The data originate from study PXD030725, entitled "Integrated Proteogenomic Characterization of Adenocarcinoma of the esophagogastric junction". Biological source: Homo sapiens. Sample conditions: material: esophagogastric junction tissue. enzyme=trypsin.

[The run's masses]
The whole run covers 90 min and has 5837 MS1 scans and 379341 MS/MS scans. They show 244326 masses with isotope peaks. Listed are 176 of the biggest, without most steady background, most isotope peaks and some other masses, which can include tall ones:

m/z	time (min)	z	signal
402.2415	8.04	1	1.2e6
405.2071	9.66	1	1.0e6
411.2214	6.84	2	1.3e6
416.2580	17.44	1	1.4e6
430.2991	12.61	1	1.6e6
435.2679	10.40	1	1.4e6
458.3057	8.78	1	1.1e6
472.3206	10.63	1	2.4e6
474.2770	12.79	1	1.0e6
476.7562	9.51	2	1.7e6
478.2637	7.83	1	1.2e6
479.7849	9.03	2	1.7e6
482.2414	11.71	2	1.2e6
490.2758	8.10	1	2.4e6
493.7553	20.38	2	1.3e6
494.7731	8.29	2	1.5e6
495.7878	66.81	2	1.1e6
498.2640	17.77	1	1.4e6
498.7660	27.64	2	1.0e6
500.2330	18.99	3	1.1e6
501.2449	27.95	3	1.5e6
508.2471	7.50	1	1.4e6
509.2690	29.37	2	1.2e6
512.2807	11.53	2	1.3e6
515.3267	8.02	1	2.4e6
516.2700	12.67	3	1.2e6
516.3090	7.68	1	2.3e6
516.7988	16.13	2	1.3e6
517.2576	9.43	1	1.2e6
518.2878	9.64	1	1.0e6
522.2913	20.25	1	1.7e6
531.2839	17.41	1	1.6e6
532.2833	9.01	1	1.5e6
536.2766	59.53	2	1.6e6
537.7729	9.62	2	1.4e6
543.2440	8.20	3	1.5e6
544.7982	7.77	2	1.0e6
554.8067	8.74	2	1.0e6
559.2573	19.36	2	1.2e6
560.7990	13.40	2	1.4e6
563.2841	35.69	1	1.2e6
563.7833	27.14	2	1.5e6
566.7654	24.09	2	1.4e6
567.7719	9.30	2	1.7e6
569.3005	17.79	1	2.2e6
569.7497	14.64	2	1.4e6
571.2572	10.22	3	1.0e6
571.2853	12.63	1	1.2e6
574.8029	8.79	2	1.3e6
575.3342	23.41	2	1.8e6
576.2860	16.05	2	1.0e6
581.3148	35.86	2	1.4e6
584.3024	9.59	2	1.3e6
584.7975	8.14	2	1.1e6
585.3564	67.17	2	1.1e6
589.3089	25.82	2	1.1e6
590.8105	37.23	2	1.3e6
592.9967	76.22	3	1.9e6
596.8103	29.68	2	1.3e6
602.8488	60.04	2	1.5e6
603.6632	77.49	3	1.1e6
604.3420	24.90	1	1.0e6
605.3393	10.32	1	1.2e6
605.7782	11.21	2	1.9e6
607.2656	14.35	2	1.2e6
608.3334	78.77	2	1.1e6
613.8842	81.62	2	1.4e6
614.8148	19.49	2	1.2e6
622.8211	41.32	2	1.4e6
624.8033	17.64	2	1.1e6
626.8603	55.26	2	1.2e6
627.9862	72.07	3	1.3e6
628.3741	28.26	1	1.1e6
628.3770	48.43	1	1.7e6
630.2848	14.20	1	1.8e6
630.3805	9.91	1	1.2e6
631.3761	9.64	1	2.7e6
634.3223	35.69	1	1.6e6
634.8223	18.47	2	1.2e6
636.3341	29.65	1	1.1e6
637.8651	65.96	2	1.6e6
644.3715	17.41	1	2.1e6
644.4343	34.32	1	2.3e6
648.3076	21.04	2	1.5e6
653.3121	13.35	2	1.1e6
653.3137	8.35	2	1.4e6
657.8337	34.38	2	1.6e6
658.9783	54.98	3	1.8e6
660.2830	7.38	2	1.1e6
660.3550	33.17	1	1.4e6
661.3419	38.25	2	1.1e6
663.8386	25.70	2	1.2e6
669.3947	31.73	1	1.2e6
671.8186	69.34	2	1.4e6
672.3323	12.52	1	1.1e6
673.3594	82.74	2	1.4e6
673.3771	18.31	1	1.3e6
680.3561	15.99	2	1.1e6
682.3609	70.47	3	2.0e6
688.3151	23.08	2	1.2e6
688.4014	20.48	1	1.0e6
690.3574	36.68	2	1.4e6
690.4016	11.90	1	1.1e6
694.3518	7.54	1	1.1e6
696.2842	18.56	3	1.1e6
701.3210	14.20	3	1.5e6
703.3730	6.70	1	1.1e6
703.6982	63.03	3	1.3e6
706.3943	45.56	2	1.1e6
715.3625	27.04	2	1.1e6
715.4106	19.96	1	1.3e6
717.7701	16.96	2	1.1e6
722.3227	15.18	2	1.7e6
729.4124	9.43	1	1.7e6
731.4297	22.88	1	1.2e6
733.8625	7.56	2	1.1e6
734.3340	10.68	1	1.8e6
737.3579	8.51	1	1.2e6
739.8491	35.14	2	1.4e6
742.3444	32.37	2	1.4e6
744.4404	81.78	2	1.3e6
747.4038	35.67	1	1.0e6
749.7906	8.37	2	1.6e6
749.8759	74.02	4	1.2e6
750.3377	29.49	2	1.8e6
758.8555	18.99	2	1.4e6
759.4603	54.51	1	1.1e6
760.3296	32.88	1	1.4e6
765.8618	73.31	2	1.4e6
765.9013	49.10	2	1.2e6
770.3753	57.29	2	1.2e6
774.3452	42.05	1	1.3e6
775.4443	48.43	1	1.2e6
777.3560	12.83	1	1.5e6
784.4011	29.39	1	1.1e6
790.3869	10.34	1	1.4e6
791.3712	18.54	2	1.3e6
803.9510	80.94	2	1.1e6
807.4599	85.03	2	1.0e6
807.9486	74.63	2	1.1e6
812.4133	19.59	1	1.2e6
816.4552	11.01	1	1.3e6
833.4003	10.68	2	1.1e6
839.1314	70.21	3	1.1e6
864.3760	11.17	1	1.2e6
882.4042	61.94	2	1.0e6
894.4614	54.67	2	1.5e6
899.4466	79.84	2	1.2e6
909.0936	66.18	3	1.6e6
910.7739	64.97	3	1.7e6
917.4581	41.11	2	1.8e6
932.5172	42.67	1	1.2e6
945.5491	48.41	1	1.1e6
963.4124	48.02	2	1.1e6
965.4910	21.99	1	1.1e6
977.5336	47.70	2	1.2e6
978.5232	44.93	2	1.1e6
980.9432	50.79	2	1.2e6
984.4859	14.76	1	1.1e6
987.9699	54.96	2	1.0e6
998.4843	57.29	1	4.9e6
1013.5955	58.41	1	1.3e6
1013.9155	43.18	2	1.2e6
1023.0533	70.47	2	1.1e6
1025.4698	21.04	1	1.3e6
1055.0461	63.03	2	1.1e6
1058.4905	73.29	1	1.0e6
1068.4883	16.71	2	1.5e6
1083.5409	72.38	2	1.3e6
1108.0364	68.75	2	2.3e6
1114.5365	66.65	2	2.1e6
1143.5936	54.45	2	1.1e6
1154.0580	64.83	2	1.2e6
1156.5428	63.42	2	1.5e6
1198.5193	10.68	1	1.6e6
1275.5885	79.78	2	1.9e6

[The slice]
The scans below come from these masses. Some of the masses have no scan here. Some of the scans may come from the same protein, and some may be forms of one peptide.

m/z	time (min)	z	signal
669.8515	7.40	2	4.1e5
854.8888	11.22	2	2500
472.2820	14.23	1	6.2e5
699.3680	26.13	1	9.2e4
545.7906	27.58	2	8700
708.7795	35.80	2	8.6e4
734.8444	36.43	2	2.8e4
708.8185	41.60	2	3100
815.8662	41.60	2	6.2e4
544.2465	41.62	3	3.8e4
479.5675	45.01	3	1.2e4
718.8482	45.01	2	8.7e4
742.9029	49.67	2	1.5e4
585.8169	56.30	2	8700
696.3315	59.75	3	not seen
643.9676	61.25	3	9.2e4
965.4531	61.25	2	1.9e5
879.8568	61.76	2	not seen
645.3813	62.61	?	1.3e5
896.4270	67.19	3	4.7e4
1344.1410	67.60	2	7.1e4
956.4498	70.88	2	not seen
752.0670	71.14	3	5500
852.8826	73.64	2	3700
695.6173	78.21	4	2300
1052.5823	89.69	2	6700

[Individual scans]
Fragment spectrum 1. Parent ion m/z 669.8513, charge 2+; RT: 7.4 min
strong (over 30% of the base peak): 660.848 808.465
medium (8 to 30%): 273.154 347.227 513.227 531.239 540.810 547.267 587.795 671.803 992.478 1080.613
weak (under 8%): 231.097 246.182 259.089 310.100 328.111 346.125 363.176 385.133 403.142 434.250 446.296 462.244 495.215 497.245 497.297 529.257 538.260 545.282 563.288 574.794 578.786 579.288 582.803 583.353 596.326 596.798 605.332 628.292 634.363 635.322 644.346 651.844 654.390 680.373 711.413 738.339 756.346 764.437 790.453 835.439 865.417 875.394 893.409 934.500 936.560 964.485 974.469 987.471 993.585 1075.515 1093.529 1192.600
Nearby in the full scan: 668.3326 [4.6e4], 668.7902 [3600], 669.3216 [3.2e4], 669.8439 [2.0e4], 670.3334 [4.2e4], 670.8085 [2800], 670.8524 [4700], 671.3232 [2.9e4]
Interpretation: EESGKPGAHVTVK
Match probability: 99%
Protein: Heterogeneous nuclear ribonucleoproteins A2/B1 (HNRNPA2B1, P22626)
Peak annotations: y2+ +VK = 246.182 | y3+ +T = 347.227 | y4+ +V = 446.296 | y5+ +H = 583.353 | y6+ +A = 654.390 | y7+ +G = 711.413 | y8+ +P = 808.465 | y9+ +K = 936.560 | y10+ +G = 993.585 | y10++ = 497.297 | y11+ +S = 1080.613 | y11++ = 540.810 | y12++ +E = 605.332 | b2+ +EE = 259.089 | b3+ +S = 346.125 | b4+ +G = 403.142 | b5+ +K = 531.239 | b6+ +P = 628.292 | b8+ +GA = 756.346 | b9+ +H = 893.409 | b10+ +V = 992.478 | b11+ +T = 1093.529 | b11++ = 547.267 | b12+ +V = 1192.600 | b12++ = 596.798 | y8-H2O+ = 790.453 | y12-H2O++ = 596.326 | b3-H2O+ = 328.111 | b4-H2O+ = 385.133 | b5-H2O+ = 513.227 | b8-H2O+ = 738.339 | b9-H2O+ = 875.394 | b10-H2O+ = 974.469 | b11-H2O+ = 1075.515 | b11-H2O++ = 538.260 | b12-H2O++ = 587.795 | a2+ = 231.097 | a9+ = 865.417 | a10+ = 964.485 | precursor-H2O++ = 660.848 | int SGK = 273.154 | int PGAH = 363.176 | int PGAHV = 462.244 | int PGAHVT = 563.288

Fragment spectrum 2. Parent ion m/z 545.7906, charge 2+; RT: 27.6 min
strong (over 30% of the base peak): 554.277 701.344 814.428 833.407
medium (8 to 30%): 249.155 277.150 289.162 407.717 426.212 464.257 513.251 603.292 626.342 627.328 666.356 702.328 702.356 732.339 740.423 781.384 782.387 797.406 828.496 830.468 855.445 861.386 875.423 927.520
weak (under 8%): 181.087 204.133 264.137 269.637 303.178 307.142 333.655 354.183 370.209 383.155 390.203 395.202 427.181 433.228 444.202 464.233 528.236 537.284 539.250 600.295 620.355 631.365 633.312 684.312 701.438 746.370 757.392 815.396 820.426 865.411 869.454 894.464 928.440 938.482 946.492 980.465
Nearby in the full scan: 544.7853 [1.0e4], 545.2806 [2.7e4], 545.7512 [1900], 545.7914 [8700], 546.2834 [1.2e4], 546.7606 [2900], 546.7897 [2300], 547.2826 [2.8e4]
Interpretation: YILFQHGGR
Match probability: 99%
Protein: F-box only protein 6 (FBXO6, Q9NRD1)
Peak annotations: y3+ +GGR = 289.162 | y4+ +H = 426.212 | y5+ +Q = 554.277 | y6+ +F = 701.344 | y7+ +L = 814.428 | y7++ = 407.717 | y8+ +I = 927.520 | y8++ = 464.257 | b2+ +YI = 277.150 | y6-NH3+ = 684.312 | y7-NH3+ = 797.406 | a2+ = 249.155 | precursor-NH3++ = 537.284

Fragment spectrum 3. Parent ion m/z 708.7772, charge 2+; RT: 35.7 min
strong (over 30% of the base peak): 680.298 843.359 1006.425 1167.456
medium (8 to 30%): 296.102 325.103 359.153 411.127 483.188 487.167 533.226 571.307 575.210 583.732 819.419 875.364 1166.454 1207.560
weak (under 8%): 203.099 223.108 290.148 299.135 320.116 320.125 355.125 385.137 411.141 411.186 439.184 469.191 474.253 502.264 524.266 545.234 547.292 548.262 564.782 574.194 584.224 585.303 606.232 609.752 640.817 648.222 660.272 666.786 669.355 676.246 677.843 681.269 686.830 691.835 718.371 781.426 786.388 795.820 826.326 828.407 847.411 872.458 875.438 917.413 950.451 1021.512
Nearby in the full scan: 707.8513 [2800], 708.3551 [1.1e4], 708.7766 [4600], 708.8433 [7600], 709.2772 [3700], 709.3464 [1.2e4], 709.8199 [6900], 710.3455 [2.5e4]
Interpretation: SYC(+57.02)YYFNEDR
Match probability: 99%
Protein: Lithostathine-1-alpha (REG1A, P05451)
Peak annotations: y2+ +DR = 290.148 | y4+ +NE = 533.226 | y5+ +F = 680.298 | y6+ +Y = 843.359 | y7+ +Y = 1006.425 | y8+ +C(+57.02) = 1166.454 | y8++ = 583.732 | b3+ +SYC(+57.02) = 411.127 | b4+ +Y = 574.194 | y6-NH3+ = 826.326 | y8-NH3++ = 575.210 | a2+ = 223.108 | int YC(+57.02)Y = 487.167 | y8+ M+1 = 1167.456
Probable second peptide in the scan: TEQWSTLPPETK (2+), giving b3+ = 359.153 | y4+ = 474.253 | b4+ = 545.234 | y5+ = 571.307

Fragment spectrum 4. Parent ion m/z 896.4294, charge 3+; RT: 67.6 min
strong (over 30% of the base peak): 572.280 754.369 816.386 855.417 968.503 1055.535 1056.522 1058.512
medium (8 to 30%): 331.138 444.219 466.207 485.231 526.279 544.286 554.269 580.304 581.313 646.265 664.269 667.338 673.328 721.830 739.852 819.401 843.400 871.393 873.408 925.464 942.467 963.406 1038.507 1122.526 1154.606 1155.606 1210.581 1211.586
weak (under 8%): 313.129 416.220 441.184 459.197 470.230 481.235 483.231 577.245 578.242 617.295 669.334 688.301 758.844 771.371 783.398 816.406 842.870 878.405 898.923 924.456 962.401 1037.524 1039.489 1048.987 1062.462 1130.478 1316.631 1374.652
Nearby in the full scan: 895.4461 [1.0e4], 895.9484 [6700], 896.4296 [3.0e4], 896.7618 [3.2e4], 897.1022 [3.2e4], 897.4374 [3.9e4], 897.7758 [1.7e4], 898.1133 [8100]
Interpretation: SWGIGAPSSVNPGYC(+57.02)VSLTSSTGFQK
Match probability: 99%
Protein: Lithostathine-1-alpha (REG1A, P05451)
Peak annotations: y5+ = 580.304 | y6+ +S = 667.338 | y7+ +S = 754.369 | y8+ +T = 855.417 | y9+ +L = 968.503 | y10+ +S = 1055.535 | y11+ +V = 1154.606 | y15++ = 816.386 | y16++ +N = 873.408 | y20++ = 1058.512 | y22++ +GA = 1122.526 | b3+ +SWG = 331.138 | b4+ +I = 444.219 | b6+ +GA = 572.280 | b7+ +P = 669.334 | b9+ +SS = 843.400 | b10+ +V = 942.467 | b11+ +N = 1056.522 | b13+ +PG = 1210.581 | y10-H2O+ = 1037.524 | y14-H2O++ = 758.844 | b3-H2O+ = 313.129 | b5-H2O+ = 483.231 | b6-H2O+ = 554.269 | b10-H2O+ = 924.456 | b11-H2O+ = 1038.507 | b11-NH3+ = 1039.489 | a6+ = 544.286 | int PSSVN = 485.231 | int PGYC(+57.02)V = 577.245 | int PGYC(+57.02)VS = 664.269 | y11+ M+1 = 1155.606

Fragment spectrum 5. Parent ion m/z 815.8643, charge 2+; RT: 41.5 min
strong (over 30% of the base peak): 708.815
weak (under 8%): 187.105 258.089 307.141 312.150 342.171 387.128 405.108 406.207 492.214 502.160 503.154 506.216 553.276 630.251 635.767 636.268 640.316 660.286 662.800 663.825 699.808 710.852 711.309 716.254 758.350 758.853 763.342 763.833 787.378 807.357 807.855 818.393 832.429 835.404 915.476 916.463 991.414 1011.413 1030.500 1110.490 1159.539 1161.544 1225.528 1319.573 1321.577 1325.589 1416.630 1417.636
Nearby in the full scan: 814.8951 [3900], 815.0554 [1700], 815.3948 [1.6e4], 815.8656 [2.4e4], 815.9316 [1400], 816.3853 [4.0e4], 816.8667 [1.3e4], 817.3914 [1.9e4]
Interpretation: DVPC(+57.02)EDKFSFVC(+57.02)K
Match probability: 99%
Protein: Lithostathine-1-alpha (REG1A, P05451)
Peak annotations: y2+ +C(+57.02)K = 307.141 | y3+ +V = 406.207 | y4+ +F = 553.276 | y5+ +S = 640.316 | y6+ +F = 787.378 | y7+ +K = 915.476 | y8+ +D = 1030.500 | y9+ +E = 1159.539 | y10+ +C(+57.02) = 1319.573 | y10++ = 660.286 | y11+ +P = 1416.630 | y11++ = 708.815 | y12++ +V = 758.350 | b3+ +DVP = 312.150 | b6+ +C(+57.02)ED = 716.254 | b8+ +KF = 991.414 | b10+ +SF = 1225.528 | b11++ +V = 662.800 | y11-H2O++ = 699.808 | a2+ = 187.105 | precursor-NH3++ = 807.357 | int PC(+57.02) = 258.089 | int C(+57.02)ED = 405.108 | int PC(+57.02)ED = 502.160 | int PC(+57.02)EDK = 630.251 | y12++ M+1 = 758.853 | y11+ M+1 = 1417.636

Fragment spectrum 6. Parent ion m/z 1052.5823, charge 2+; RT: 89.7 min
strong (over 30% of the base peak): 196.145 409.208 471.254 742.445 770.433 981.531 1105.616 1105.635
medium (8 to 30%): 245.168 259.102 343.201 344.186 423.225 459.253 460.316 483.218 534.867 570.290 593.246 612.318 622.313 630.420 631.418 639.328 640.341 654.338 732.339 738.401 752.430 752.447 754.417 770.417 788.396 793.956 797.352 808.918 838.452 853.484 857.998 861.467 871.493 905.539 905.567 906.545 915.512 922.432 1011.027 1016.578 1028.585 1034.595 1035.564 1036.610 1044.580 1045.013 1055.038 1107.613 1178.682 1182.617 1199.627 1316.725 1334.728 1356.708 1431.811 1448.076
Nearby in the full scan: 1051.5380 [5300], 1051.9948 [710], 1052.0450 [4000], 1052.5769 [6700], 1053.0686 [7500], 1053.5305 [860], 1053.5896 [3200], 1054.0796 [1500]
Interpretation: SGNLVSVLTQAEGAFVASLIK
Match probability: 90%
Protein: Lithostathine-1-alpha (REG1A, P05451) (or a close relative)
Peak annotations: y4+ = 460.316 | y6+ +VA = 630.420 | y9+ +GAF = 905.539 | y10+ +E = 1034.595 | y11+ +A = 1105.616 | y13+ +TQ = 1334.728 | b3+ +SGN = 259.102 | b5+ +LV = 471.254 | b8+ +SVL = 770.433 | b9+ +T = 871.493 | b12+ +QAE = 1199.627 | y10-H2O+ = 1016.578 | y13-H2O+ = 1316.725 | y17-H2O++ = 857.998 | b7-NH3+ = 640.341 | b8-H2O+ = 752.430 | b9-H2O+ = 853.484 | b10-H2O+ = 981.531 | b12-NH3+ = 1182.617 | a8+ = 742.445 | y9+ M+1 = 906.545

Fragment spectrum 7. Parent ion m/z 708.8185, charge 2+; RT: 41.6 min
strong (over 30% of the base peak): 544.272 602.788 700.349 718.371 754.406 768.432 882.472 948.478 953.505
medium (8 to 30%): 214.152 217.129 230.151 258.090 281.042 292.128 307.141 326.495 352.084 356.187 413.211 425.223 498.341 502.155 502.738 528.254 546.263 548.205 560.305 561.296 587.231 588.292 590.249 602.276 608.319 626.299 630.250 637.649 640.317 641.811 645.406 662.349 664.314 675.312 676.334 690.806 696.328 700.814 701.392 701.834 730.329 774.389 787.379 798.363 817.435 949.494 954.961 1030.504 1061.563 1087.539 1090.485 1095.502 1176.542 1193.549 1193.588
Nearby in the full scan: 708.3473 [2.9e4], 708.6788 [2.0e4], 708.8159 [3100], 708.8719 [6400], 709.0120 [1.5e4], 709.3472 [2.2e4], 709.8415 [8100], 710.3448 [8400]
Against scan 5, the neutral mass is about 214.09 Da lighter. Recurring here: that scan's y2+, y5+, y6+ and y8+. Moved by the same mass: scan 5's b6+ to 502.155 (b4+ here).
Interpretation: PC(+57.02)EDKFSFVC(+57.02)K
Match probability: 75%
Alternative assignments: other 25%
Protein: Lithostathine-1-alpha (REG1A, P05451), if the peptide is right
Peak annotations: y2+ +C(+57.02)K = 307.141 | y5+ +SFV = 640.317 | y6+ +F = 787.379 | y8+ +DK = 1030.504 | b2+ +PC(+57.02) = 258.090 | b4+ +ED = 502.155 | b5+ +K = 630.250

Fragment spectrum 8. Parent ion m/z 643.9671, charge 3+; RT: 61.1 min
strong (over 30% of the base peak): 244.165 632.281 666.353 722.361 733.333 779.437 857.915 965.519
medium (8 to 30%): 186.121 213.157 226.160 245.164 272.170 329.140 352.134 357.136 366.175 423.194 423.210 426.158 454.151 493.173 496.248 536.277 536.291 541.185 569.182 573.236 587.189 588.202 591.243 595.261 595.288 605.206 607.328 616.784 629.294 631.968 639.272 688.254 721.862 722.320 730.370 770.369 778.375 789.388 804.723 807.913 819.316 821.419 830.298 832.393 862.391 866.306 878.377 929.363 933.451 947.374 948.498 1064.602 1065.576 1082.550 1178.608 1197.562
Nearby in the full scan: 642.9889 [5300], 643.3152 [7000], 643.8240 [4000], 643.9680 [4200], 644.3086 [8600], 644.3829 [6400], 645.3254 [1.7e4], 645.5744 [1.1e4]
Interpretation: ESGTDDFNVWIGLHDPK
Match probability: 99%
Protein: Lithostathine-1-alpha (REG1A, P05451)
Peak annotations: y2+ +PK = 244.165 | y4+ +HD = 496.248 | y6+ +GL = 666.353 | y7+ +I = 779.437 | y8+ +W = 965.519 | y9+ +V = 1064.602 | y13++ = 778.375 | b6+ = 605.206 | b8+ +FN = 866.306 | y8-NH3+ = 948.498 | b4-H2O+ = 357.136 | b6-H2O+ = 587.189 | b9-H2O+ = 947.374 | int LHD = 366.175 | int GLHD = 423.194

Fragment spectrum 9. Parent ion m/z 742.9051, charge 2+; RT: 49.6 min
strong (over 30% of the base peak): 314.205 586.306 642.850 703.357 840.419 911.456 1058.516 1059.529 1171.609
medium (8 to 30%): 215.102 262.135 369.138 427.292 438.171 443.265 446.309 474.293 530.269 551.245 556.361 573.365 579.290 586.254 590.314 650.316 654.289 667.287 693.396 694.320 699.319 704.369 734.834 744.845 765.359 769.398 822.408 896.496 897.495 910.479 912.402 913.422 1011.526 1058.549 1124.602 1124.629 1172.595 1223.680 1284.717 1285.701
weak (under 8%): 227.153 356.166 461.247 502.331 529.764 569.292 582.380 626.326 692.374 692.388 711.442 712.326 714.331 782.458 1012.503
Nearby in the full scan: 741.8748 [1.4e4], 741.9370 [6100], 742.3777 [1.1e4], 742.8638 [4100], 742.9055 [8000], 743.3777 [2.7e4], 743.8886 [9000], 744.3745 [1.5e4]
Interpretation: TVILFAHNDLVDK
Match probability: 99%
Protein: DNA replication licensing factor MCM4 (MCM4, P33991)
Peak annotations: y2+ +DK = 262.135 | y4+ +LV = 474.293 | y6+ +ND = 703.357 | y7+ +H = 840.419 | y8+ +A = 911.456 | y9+ +F = 1058.516 | y9++ = 529.764 | y10+ +L = 1171.609 | y10++ = 586.306 | y11+ +I = 1284.717 | y11++ = 642.850 | y12++ +V = 692.388 | b3+ +TVI = 314.205 | b4+ +L = 427.292 | b7+ +FAH = 782.458 | b8+ +N = 896.496 | b9+ +D = 1011.526 | b10+ +L = 1124.602 | b11+ +V = 1223.680 | y7-H2O+ = 822.408 | int VD = 215.102 | int AHND = 438.171

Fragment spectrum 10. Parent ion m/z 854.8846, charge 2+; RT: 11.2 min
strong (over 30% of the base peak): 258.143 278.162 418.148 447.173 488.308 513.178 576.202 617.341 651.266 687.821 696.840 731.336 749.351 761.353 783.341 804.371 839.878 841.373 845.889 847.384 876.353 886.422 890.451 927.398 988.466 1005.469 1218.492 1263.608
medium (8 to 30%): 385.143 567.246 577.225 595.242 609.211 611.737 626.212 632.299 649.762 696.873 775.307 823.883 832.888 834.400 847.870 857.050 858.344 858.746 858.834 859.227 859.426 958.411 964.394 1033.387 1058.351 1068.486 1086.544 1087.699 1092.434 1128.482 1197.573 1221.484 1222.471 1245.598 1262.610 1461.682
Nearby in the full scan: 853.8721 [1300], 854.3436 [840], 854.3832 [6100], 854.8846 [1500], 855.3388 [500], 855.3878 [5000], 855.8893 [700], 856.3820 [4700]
Interpretation: TSEEEKN(+0.98)GSEELVEK
Match probability: 99%
Protein: Integrin-linked kinase-associated serine/threonine phosphatase 2C (ILKAP, Q9H0C8)
Peak annotations: y4+ = 488.308 | y5+ +E = 617.341 | y8+ +GSE = 890.451 | y9+ +N(+0.98) = 1005.469 | y11+ +EK = 1262.610 | y14++ +SEE = 804.371 | b4+ = 447.173 | b8+ = 876.353 | b10+ +SE = 1092.434 | b11+ +E = 1221.484 | y2-H2O+ = 258.143 | y9-NH3+ = 988.466 | y11-NH3+ = 1245.598 | y12-NH3++ = 687.821 | b8-H2O+ = 858.344 | precursor-H2O++ = 845.889

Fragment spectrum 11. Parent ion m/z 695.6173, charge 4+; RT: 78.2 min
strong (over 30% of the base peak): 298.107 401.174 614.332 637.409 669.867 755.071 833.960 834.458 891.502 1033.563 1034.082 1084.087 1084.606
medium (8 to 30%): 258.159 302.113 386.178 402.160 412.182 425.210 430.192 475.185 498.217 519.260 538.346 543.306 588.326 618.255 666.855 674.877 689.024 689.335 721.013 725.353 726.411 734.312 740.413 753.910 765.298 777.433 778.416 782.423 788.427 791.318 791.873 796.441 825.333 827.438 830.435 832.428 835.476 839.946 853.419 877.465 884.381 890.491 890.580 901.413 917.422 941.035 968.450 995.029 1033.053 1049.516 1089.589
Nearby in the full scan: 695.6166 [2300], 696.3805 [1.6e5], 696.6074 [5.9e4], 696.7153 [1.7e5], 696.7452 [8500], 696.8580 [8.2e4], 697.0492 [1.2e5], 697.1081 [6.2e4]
Interpretation: VWDVNTGEVLNTLIHHNEAVLHLR
Match probability: 90%
Protein: F-box/WD repeat-containing protein 11 (FBXW11, Q9UKB1)
Peak annotations: y4+ = 538.346 | y5+ +V = 637.409 | y11++ = 669.867 | y12++ +L = 726.411 | y14++ +NT = 833.960 | y15++ +L = 890.491 | y18++ +GEV = 1033.053 | b3+ +VWD = 401.174 | b8+ = 901.413 | b8-NH3+ = 884.381 | a2+ = 258.159 | int NTGE = 402.160 | int DVNT = 430.192 | y14++ M+1 = 834.458

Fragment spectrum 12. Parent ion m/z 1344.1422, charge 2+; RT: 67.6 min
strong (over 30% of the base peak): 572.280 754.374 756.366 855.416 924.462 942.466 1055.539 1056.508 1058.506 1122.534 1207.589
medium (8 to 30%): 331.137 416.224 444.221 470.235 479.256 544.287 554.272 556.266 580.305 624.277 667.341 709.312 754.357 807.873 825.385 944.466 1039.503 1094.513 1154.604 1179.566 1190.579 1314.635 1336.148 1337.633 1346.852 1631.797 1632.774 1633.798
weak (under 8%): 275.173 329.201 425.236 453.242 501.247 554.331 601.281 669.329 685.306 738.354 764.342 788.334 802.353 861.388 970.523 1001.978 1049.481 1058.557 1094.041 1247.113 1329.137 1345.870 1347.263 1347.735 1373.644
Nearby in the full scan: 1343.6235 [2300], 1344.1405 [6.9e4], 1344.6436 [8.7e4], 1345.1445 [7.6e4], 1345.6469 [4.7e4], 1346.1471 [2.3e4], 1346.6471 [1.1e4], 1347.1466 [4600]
The same neutral mass as scan 4, in a different charge state and at about the same time. Shared peaks include scan 4's y5+, y6+, y7+, y8+, y10+, y11+, y20++ and y22++.
Interpretation: SWGIGAPSSVNPGYC(+57.02)VSLTSSTGFQK
Match probability: 99%
Protein: Lithostathine-1-alpha (REG1A, P05451)
Peak annotations: y2+ +QK = 275.173 | y4+ +GF = 479.256 | y5+ +T = 580.305 | y6+ +S = 667.341 | y7+ +S = 754.374 | y8+ +T = 855.416 | y10+ +SL = 1055.539 | y11+ +V = 1154.604 | y12+ +C(+57.02) = 1314.635 | y15+ +PGY = 1631.797 | y20++ = 1058.506 | y21++ +A = 1094.041 | y22++ +G = 1122.534 | y24++ +GI = 1207.589 | b3+ +SWG = 331.137 | b4+ +I = 444.221 | b5+ +G = 501.247 | b6+ +A = 572.280 | b7+ +P = 669.329 | b8+ +S = 756.366 | b10+ +SV = 942.466 | b11+ +N = 1056.508 | b14+ +PGY = 1373.644 | b16+ +C(+57.02)V = 1632.774 | y15-NH3++ = 807.873 | y20-H2O++ = 1049.481 | b6-H2O+ = 554.272 | b8-H2O+ = 738.354 | b9-H2O+ = 825.385 | b10-H2O+ = 924.462 | b11-NH3+ = 1039.503 | a6+ = 544.287

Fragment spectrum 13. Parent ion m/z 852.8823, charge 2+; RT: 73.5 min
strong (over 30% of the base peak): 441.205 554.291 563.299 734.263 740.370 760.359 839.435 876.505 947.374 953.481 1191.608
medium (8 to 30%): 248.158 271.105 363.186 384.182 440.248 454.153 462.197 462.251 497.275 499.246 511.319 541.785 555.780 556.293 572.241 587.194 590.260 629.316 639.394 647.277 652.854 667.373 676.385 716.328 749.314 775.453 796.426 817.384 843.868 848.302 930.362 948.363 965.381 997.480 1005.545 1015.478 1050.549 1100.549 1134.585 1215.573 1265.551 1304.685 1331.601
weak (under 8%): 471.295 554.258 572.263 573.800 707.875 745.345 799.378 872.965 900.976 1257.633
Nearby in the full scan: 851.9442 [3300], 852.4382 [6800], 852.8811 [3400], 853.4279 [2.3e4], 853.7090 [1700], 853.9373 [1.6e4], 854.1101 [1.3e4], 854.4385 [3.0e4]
Interpretation: ESGTDDFNVWIGLHD
Match probability: 99%
Protein: Lithostathine-1-alpha (REG1A, P05451)
Peak annotations: y2+ +HD = 271.105 | y3+ +L = 384.182 | y4+ +G = 441.205 | y5+ +I = 554.291 | y6+ +W = 740.370 | y7+ +V = 839.435 | y8+ +N = 953.481 | y9+ +F = 1100.549 | y10+ +D = 1215.573 | y12++ +TD = 716.328 | b9+ = 965.381 | b6-H2O+ = 587.194 | b7-H2O+ = 734.263 | b8-H2O+ = 848.302 | b9-H2O+ = 947.374 | b9-NH3+ = 948.363 | precursor-H2O++ = 843.868

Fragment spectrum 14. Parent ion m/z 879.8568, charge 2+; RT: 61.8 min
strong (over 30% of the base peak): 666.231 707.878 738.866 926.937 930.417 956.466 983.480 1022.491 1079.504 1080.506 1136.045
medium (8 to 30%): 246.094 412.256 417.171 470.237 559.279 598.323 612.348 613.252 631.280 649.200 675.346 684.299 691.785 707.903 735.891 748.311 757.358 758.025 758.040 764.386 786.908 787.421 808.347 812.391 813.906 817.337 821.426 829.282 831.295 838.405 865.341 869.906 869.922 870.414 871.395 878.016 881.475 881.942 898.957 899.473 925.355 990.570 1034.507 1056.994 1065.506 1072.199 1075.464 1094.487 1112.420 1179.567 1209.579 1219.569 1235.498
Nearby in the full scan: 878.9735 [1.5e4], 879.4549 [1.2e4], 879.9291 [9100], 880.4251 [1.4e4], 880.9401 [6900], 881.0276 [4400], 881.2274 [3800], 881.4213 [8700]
Interpretation: ETWVDADLYC(+57.02)QNMN
Match probability: 85%
Alternative assignments: other 15%
Protein: Lithostathine-1-alpha (REG1A, P05451) (or a close relative)
Peak annotations: y5+ = 666.231 | y6+ +Y = 829.282 | b3+ +ETW = 417.171 | b5+ +VD = 631.280 | b7+ +AD = 817.337 | b8+ +L = 930.417 | y5-NH3+ = 649.200 | y7-NH3+ = 925.355 | b5-H2O+ = 613.252 | b6-H2O+ = 684.299 | b9-H2O+ = 1075.464 | b10-H2O+ = 1235.498

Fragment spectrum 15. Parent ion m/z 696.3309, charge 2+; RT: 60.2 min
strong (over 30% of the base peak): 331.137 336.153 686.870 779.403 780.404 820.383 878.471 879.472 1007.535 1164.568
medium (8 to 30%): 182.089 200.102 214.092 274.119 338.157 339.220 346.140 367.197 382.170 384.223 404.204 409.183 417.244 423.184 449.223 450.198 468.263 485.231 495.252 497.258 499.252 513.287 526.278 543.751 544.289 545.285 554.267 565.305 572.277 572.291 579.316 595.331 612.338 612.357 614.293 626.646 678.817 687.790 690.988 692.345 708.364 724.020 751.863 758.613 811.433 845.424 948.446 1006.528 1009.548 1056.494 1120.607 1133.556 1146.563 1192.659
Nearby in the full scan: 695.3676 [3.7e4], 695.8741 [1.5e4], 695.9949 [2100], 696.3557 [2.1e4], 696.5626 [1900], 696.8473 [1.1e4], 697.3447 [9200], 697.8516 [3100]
Relative to scan 12, the neutral mass is about 1295.62 Da lighter. Shared peaks include scan 12's b3+, b6+ and b11+.
Interpretation: SWGIGAPSSVNPGY
Match probability: 80%
Alternative assignments: other 20%
Protein: Lithostathine-1-alpha (REG1A, P05451), if the peptide is right
Peak annotations: y3+ +PGY = 336.153 | y4+ +N = 450.198 | y8+ = 820.383 | y10+ +GA = 948.446 | b2+ +SW = 274.119 | b3+ +G = 331.137 | b6+ +IGA = 572.277 | b11+ = 1056.494 | b6-H2O+ = 554.267 | a6+ = 544.289 | int PSSVN = 485.231

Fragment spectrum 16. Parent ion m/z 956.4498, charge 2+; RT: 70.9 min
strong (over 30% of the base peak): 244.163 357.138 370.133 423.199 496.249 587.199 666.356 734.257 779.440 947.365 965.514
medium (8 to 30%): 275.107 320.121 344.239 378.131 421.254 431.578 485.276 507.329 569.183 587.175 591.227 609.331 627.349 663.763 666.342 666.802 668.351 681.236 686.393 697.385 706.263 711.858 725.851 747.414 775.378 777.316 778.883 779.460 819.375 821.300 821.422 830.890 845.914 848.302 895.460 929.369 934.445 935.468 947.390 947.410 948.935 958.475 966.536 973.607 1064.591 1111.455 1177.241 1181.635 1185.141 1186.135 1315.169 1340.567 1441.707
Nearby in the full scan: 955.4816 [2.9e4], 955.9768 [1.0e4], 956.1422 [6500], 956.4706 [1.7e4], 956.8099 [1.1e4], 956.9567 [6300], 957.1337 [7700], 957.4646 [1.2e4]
Relative to scan 8, the neutral mass is about 17.99 Da lighter. Shared peaks include scan 8's y2+, y4+, y6+, y7+, y8+ and y9+. Moved by the same mass: scan 8's b6+ to 587.199, b8+ to 848.302.
Interpretation: (-18.01)-ESGTDDFNVWIGLHDPK
Match probability: 65%
Alternative assignments: other 35%
Protein: Lithostathine-1-alpha (REG1A, P05451), if the peptide is right
Peak annotations: y2+ +PK = 244.163 | y4+ +HD = 496.249 | y5+ +L = 609.331 | y6+ +G = 666.356 | y7+ +I = 779.440 | y8+ +W = 965.514 | y9+ +V = 1064.591 | b4+ = 357.138 | b6+ +DD = 587.199 | b7+ +F = 734.257 | b8+ +N = 848.302 | b9+ +V = 947.365 | y12-H2O++ = 711.858 | b6-H2O+ = 569.183 | b9-H2O+ = 929.369 | a7+ = 706.263 | int IGLH = 421.254 | int GLHD = 423.199

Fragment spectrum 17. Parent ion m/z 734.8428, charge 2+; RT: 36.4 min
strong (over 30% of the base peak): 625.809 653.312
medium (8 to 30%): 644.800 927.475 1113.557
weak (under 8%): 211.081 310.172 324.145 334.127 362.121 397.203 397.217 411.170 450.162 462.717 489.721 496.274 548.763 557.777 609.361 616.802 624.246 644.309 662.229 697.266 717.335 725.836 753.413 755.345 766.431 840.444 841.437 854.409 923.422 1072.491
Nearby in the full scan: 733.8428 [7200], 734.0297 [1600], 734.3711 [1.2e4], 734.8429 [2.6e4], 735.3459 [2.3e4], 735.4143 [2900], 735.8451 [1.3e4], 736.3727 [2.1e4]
Interpretation: W(+31.99)HWSSGSLVSYK
Match probability: 85%
Alternative assignments: other 15%
Protein: Lithostathine-1-alpha (REG1A, P05451) (or a close relative)
Peak annotations: y2+ +YK = 310.172 | y3+ +S = 397.203 | y4+ +V = 496.274 | y5+ +L = 609.361 | y7+ +GS = 753.413 | y8+ +S = 840.444 | y9+ +S = 927.475 | y10+ +W = 1113.557 | y11++ +H = 625.809 | b9+ = 1072.491 | y10-NH3++ = 548.763 | y11-H2O++ = 616.802 | precursor-H2O++ = 725.836 | int HW = 324.145

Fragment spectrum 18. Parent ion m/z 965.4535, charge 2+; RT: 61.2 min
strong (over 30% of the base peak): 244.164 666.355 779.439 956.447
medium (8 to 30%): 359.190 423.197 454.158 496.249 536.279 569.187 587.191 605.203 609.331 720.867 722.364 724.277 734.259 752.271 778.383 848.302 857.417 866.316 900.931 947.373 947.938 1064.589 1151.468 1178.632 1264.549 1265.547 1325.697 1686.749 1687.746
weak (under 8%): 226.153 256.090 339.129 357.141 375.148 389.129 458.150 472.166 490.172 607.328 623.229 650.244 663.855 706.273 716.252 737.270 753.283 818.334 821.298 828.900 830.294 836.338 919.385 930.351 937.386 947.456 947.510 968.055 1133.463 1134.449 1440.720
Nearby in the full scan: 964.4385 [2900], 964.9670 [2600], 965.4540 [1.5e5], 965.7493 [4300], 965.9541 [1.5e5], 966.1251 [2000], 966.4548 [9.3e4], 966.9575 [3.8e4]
Same neutral mass as scan 8, at another charge and at about the same time. Recurring here: that scan's b6+, b8+, y2+, y4+, y6+, y7+, y9+ and y13++.
Interpretation: ESGTDDFNVWIGLHDPK
Match probability: 99%
Protein: Lithostathine-1-alpha (REG1A, P05451)
Peak annotations: y2+ +PK = 244.164 | y3+ +D = 359.190 | y4+ +H = 496.249 | y5+ +L = 609.331 | y6+ +G = 666.355 | y7+ +I = 779.439 | y9+ +VW = 1064.589 | y10+ +N = 1178.632 | y11+ +F = 1325.697 | y12+ +D = 1440.720 | y12++ = 720.867 | y13++ +D = 778.383 | y14++ +T = 828.900 | y15++ +G = 857.417 | y16++ +S = 900.931 | b4+ = 375.148 | b5+ +D = 490.172 | b6+ +D = 605.203 | b7+ +F = 752.271 | b8+ +N = 866.316 | b10+ +VW = 1151.468 | b11+ +I = 1264.549 | b15+ = 1686.749 | y2-H2O+ = 226.153 | y8-H2O+ = 947.510 | b3-H2O+ = 256.090 | b4-H2O+ = 357.141 | b5-H2O+ = 472.166 | b6-H2O+ = 587.191 | b7-H2O+ = 734.259 | b8-H2O+ = 848.302 | b9-H2O+ = 947.373 | b10-H2O+ = 1133.463 | b10-NH3+ = 1134.449 | a7+ = 724.277 | precursor-H2O++ = 956.447 | int GTDD = 389.129 | int GLHD = 423.197 | b11+ M+1 = 1265.547 | b15+ M+1 = 1687.746

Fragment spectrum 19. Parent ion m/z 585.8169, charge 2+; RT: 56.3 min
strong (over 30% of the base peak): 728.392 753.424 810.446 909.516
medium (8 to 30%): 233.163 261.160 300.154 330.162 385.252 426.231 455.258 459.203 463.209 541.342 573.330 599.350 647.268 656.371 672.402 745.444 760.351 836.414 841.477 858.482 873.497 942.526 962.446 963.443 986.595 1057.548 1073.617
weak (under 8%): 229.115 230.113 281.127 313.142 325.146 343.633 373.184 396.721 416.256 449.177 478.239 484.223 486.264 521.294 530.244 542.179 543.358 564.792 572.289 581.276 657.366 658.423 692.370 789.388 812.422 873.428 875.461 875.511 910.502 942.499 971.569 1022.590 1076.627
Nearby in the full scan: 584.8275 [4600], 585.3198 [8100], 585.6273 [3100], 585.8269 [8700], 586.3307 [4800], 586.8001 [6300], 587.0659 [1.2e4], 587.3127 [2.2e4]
Interpretation: IDTIEIIT(-18.01)DR
Match probability: 50%
Alternative assignments: IDTIEIITD(-18.01)R 40%
Protein: Heterogeneous nuclear ribonucleoproteins A2/B1 (HNRNPA2B1, P22626)
Peak annotations (top candidate): y3+ +T(-18.01)DR = 373.184 | y4+ +I = 486.264 | y5+ +I = 599.350 | y6+ +E = 728.392 | y7+ +I = 841.477 | y8+ +T = 942.526 | y9+ +D = 1057.548 | b2+ +ID = 229.115 | b3+ +T = 330.162 | b5+ +IE = 572.289

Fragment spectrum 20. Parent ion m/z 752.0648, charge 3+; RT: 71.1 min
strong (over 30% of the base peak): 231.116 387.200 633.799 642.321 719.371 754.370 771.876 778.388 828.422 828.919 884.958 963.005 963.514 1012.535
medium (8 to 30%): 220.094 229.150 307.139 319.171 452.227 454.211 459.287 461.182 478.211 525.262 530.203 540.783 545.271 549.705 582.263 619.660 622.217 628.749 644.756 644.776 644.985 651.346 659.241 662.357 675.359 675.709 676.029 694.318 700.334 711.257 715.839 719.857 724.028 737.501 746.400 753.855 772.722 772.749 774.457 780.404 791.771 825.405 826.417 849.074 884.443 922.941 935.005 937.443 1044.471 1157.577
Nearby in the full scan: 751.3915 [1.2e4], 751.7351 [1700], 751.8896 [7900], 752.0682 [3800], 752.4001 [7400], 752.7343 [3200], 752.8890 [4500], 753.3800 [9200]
Interpretation: VMVGVIILYDHVHPVGAFC(+57.02)K
Match probability: 99%
Protein: CYFIP-related Rac1 interactor A (CYRIA, Q9H0Q0)
Peak annotations: y2+ +C(+57.02)K = 307.139 | y3+ +F = 454.211 | y5+ +GA = 582.263 | y7+ +PV = 778.388 | y11++ = 633.799 | y13++ +LY = 771.876 | y14++ +I = 828.422 | y15++ +I = 884.958 | y17++ +GV = 963.005 | y18++ +V = 1012.535 | y18+++ = 675.359 | b2+ +VM = 231.116 | b4+ +VG = 387.200 | precursor-NH3+++ = 746.400 | y14++ M+1 = 828.919 | y17++ M+1 = 963.514

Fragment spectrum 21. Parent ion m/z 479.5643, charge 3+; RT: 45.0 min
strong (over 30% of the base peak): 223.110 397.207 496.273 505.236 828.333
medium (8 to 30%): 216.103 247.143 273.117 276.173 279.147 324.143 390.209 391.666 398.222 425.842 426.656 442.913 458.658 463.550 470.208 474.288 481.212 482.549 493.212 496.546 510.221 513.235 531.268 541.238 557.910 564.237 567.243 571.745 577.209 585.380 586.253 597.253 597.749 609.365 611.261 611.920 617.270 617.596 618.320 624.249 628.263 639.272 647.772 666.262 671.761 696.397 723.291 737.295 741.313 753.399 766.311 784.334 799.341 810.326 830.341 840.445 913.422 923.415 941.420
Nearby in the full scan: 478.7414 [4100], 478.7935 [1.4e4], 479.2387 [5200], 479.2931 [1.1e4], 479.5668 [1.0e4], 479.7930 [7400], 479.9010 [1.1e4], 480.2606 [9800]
Against scan 17, this peptide measures about 32.00 Da lighter. The peaks in common include that scan's y3+, y4+, y5+, y7+ and y8+.
Interpretation: WHWSSGSLVSYK
Match probability: 95%
Protein: Lithostathine-1-alpha (REG1A, P05451) (or a close relative)
Peak annotations: y3+ +SYK = 397.207 | y4+ +V = 496.273 | y5+ +L = 609.365 | y6+ +S = 696.397 | y7+ +G = 753.399 | y8+ +S = 840.445 | b2+ +WH = 324.143 | b3+ +W = 510.221 | b4+ +S = 597.253 | b6+ +SG = 741.313 | b7+ +S = 828.333 | b8+ +L = 941.420 | b5-H2O+ = 666.262 | b6-H2O+ = 723.291 | b7-H2O+ = 810.326 | b8-H2O+ = 923.415 | a8+ = 913.422

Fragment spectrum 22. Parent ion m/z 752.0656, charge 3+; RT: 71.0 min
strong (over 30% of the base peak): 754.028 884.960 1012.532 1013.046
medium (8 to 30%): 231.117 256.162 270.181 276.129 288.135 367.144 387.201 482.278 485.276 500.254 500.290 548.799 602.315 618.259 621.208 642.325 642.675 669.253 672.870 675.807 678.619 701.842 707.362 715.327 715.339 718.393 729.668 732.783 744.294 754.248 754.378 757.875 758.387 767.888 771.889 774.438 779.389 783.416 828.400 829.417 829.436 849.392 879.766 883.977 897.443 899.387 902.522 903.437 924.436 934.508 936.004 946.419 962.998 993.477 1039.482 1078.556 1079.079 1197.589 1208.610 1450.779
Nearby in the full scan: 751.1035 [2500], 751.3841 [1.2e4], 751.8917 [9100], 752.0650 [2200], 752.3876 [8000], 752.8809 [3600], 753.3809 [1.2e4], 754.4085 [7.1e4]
The same precursor as scan 20 and at about the same time. Recurring here: scan 20's b2+, b4+, y13++, y15++, y17++ and y18++.
Interpretation: VMVGVIILYDHVHPVGAFC(+57.02)K
Match probability: 90%
Protein: CYFIP-related Rac1 interactor A (CYRIA, Q9H0Q0)
Peak annotations: y12++ = 715.339 | y13++ +L = 771.889 | y15++ +II = 884.960 | y16++ +V = 934.508 | y17++ +G = 962.998 | y18++ +V = 1012.532 | b2+ +VM = 231.117 | b4+ +VG = 387.201

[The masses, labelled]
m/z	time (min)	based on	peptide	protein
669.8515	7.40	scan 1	EESGKPGAHVTVK	HNRNPA2B1
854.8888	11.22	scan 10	TSEEEKN(+0.98)GSEELVEK	ILKAP
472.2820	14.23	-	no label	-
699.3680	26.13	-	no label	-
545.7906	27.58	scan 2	YILFQHGGR	FBXO6
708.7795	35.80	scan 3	SYC(+57.02)YYFNEDR	REG1A
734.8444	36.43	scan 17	W(+31.99)HWSSGSLVSYK	REG1A (or a close relative)
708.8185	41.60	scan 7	PC(+57.02)EDKFSFVC(+57.02)K (uncertain)	REG1A, if the peptide is right
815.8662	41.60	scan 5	DVPC(+57.02)EDKFSFVC(+57.02)K	REG1A
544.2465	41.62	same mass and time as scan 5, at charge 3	DVPC(+57.02)EDKFSFVC(+57.02)K	REG1A
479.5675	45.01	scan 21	WHWSSGSLVSYK	REG1A (or a close relative)
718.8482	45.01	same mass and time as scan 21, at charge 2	WHWSSGSLVSYK	REG1A (or a close relative)
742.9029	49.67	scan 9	TVILFAHNDLVDK	MCM4
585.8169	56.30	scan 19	IDTIEIIT(-18.01)DR (site uncertain)	HNRNPA2B1
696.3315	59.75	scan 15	SWGIGAPSSVNPGY (uncertain)	REG1A, if the peptide is right
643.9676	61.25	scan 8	ESGTDDFNVWIGLHDPK	REG1A
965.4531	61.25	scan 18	ESGTDDFNVWIGLHDPK	REG1A
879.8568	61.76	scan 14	ETWVDADLYC(+57.02)QNMN	REG1A (or a close relative)
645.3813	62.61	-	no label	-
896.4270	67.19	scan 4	SWGIGAPSSVNPGYC(+57.02)VSLTSSTGFQK	REG1A
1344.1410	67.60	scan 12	SWGIGAPSSVNPGYC(+57.02)VSLTSSTGFQK	REG1A
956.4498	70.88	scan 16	(-18.01)-ESGTDDFNVWIGLHDPK (uncertain)	REG1A, if the peptide is right
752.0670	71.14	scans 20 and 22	VMVGVIILYDHVHPVGAFC(+57.02)K	CYRIA
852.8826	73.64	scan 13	ESGTDDFNVWIGLHD	REG1A
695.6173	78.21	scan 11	VWDVNTGEVLNTLIHHNEAVLHLR	FBXW11
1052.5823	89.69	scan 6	SGNLVSVLTQAEGAFVASLIK	REG1A (or a close relative)

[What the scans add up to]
- Scans 1 and 19: 2 peptides of Heterogeneous nuclear ribonucleoproteins A2/B1 (HNRNPA2B1, P22626). These scans cover residues 100-112 and 138-147 of its 353 residues.
- Scans 3, 4, 5, 6, 8, 12, 13, 14, 17, 18 and 21: 8 peptides of Lithostathine-1-alpha (REG1A, P05451). These scans cover residues 45-106, 111-148 and 151-163 of its 166 residues. 3 of the peptides could also come from a close relative. Scans 7, 15 and 16 may belong here too.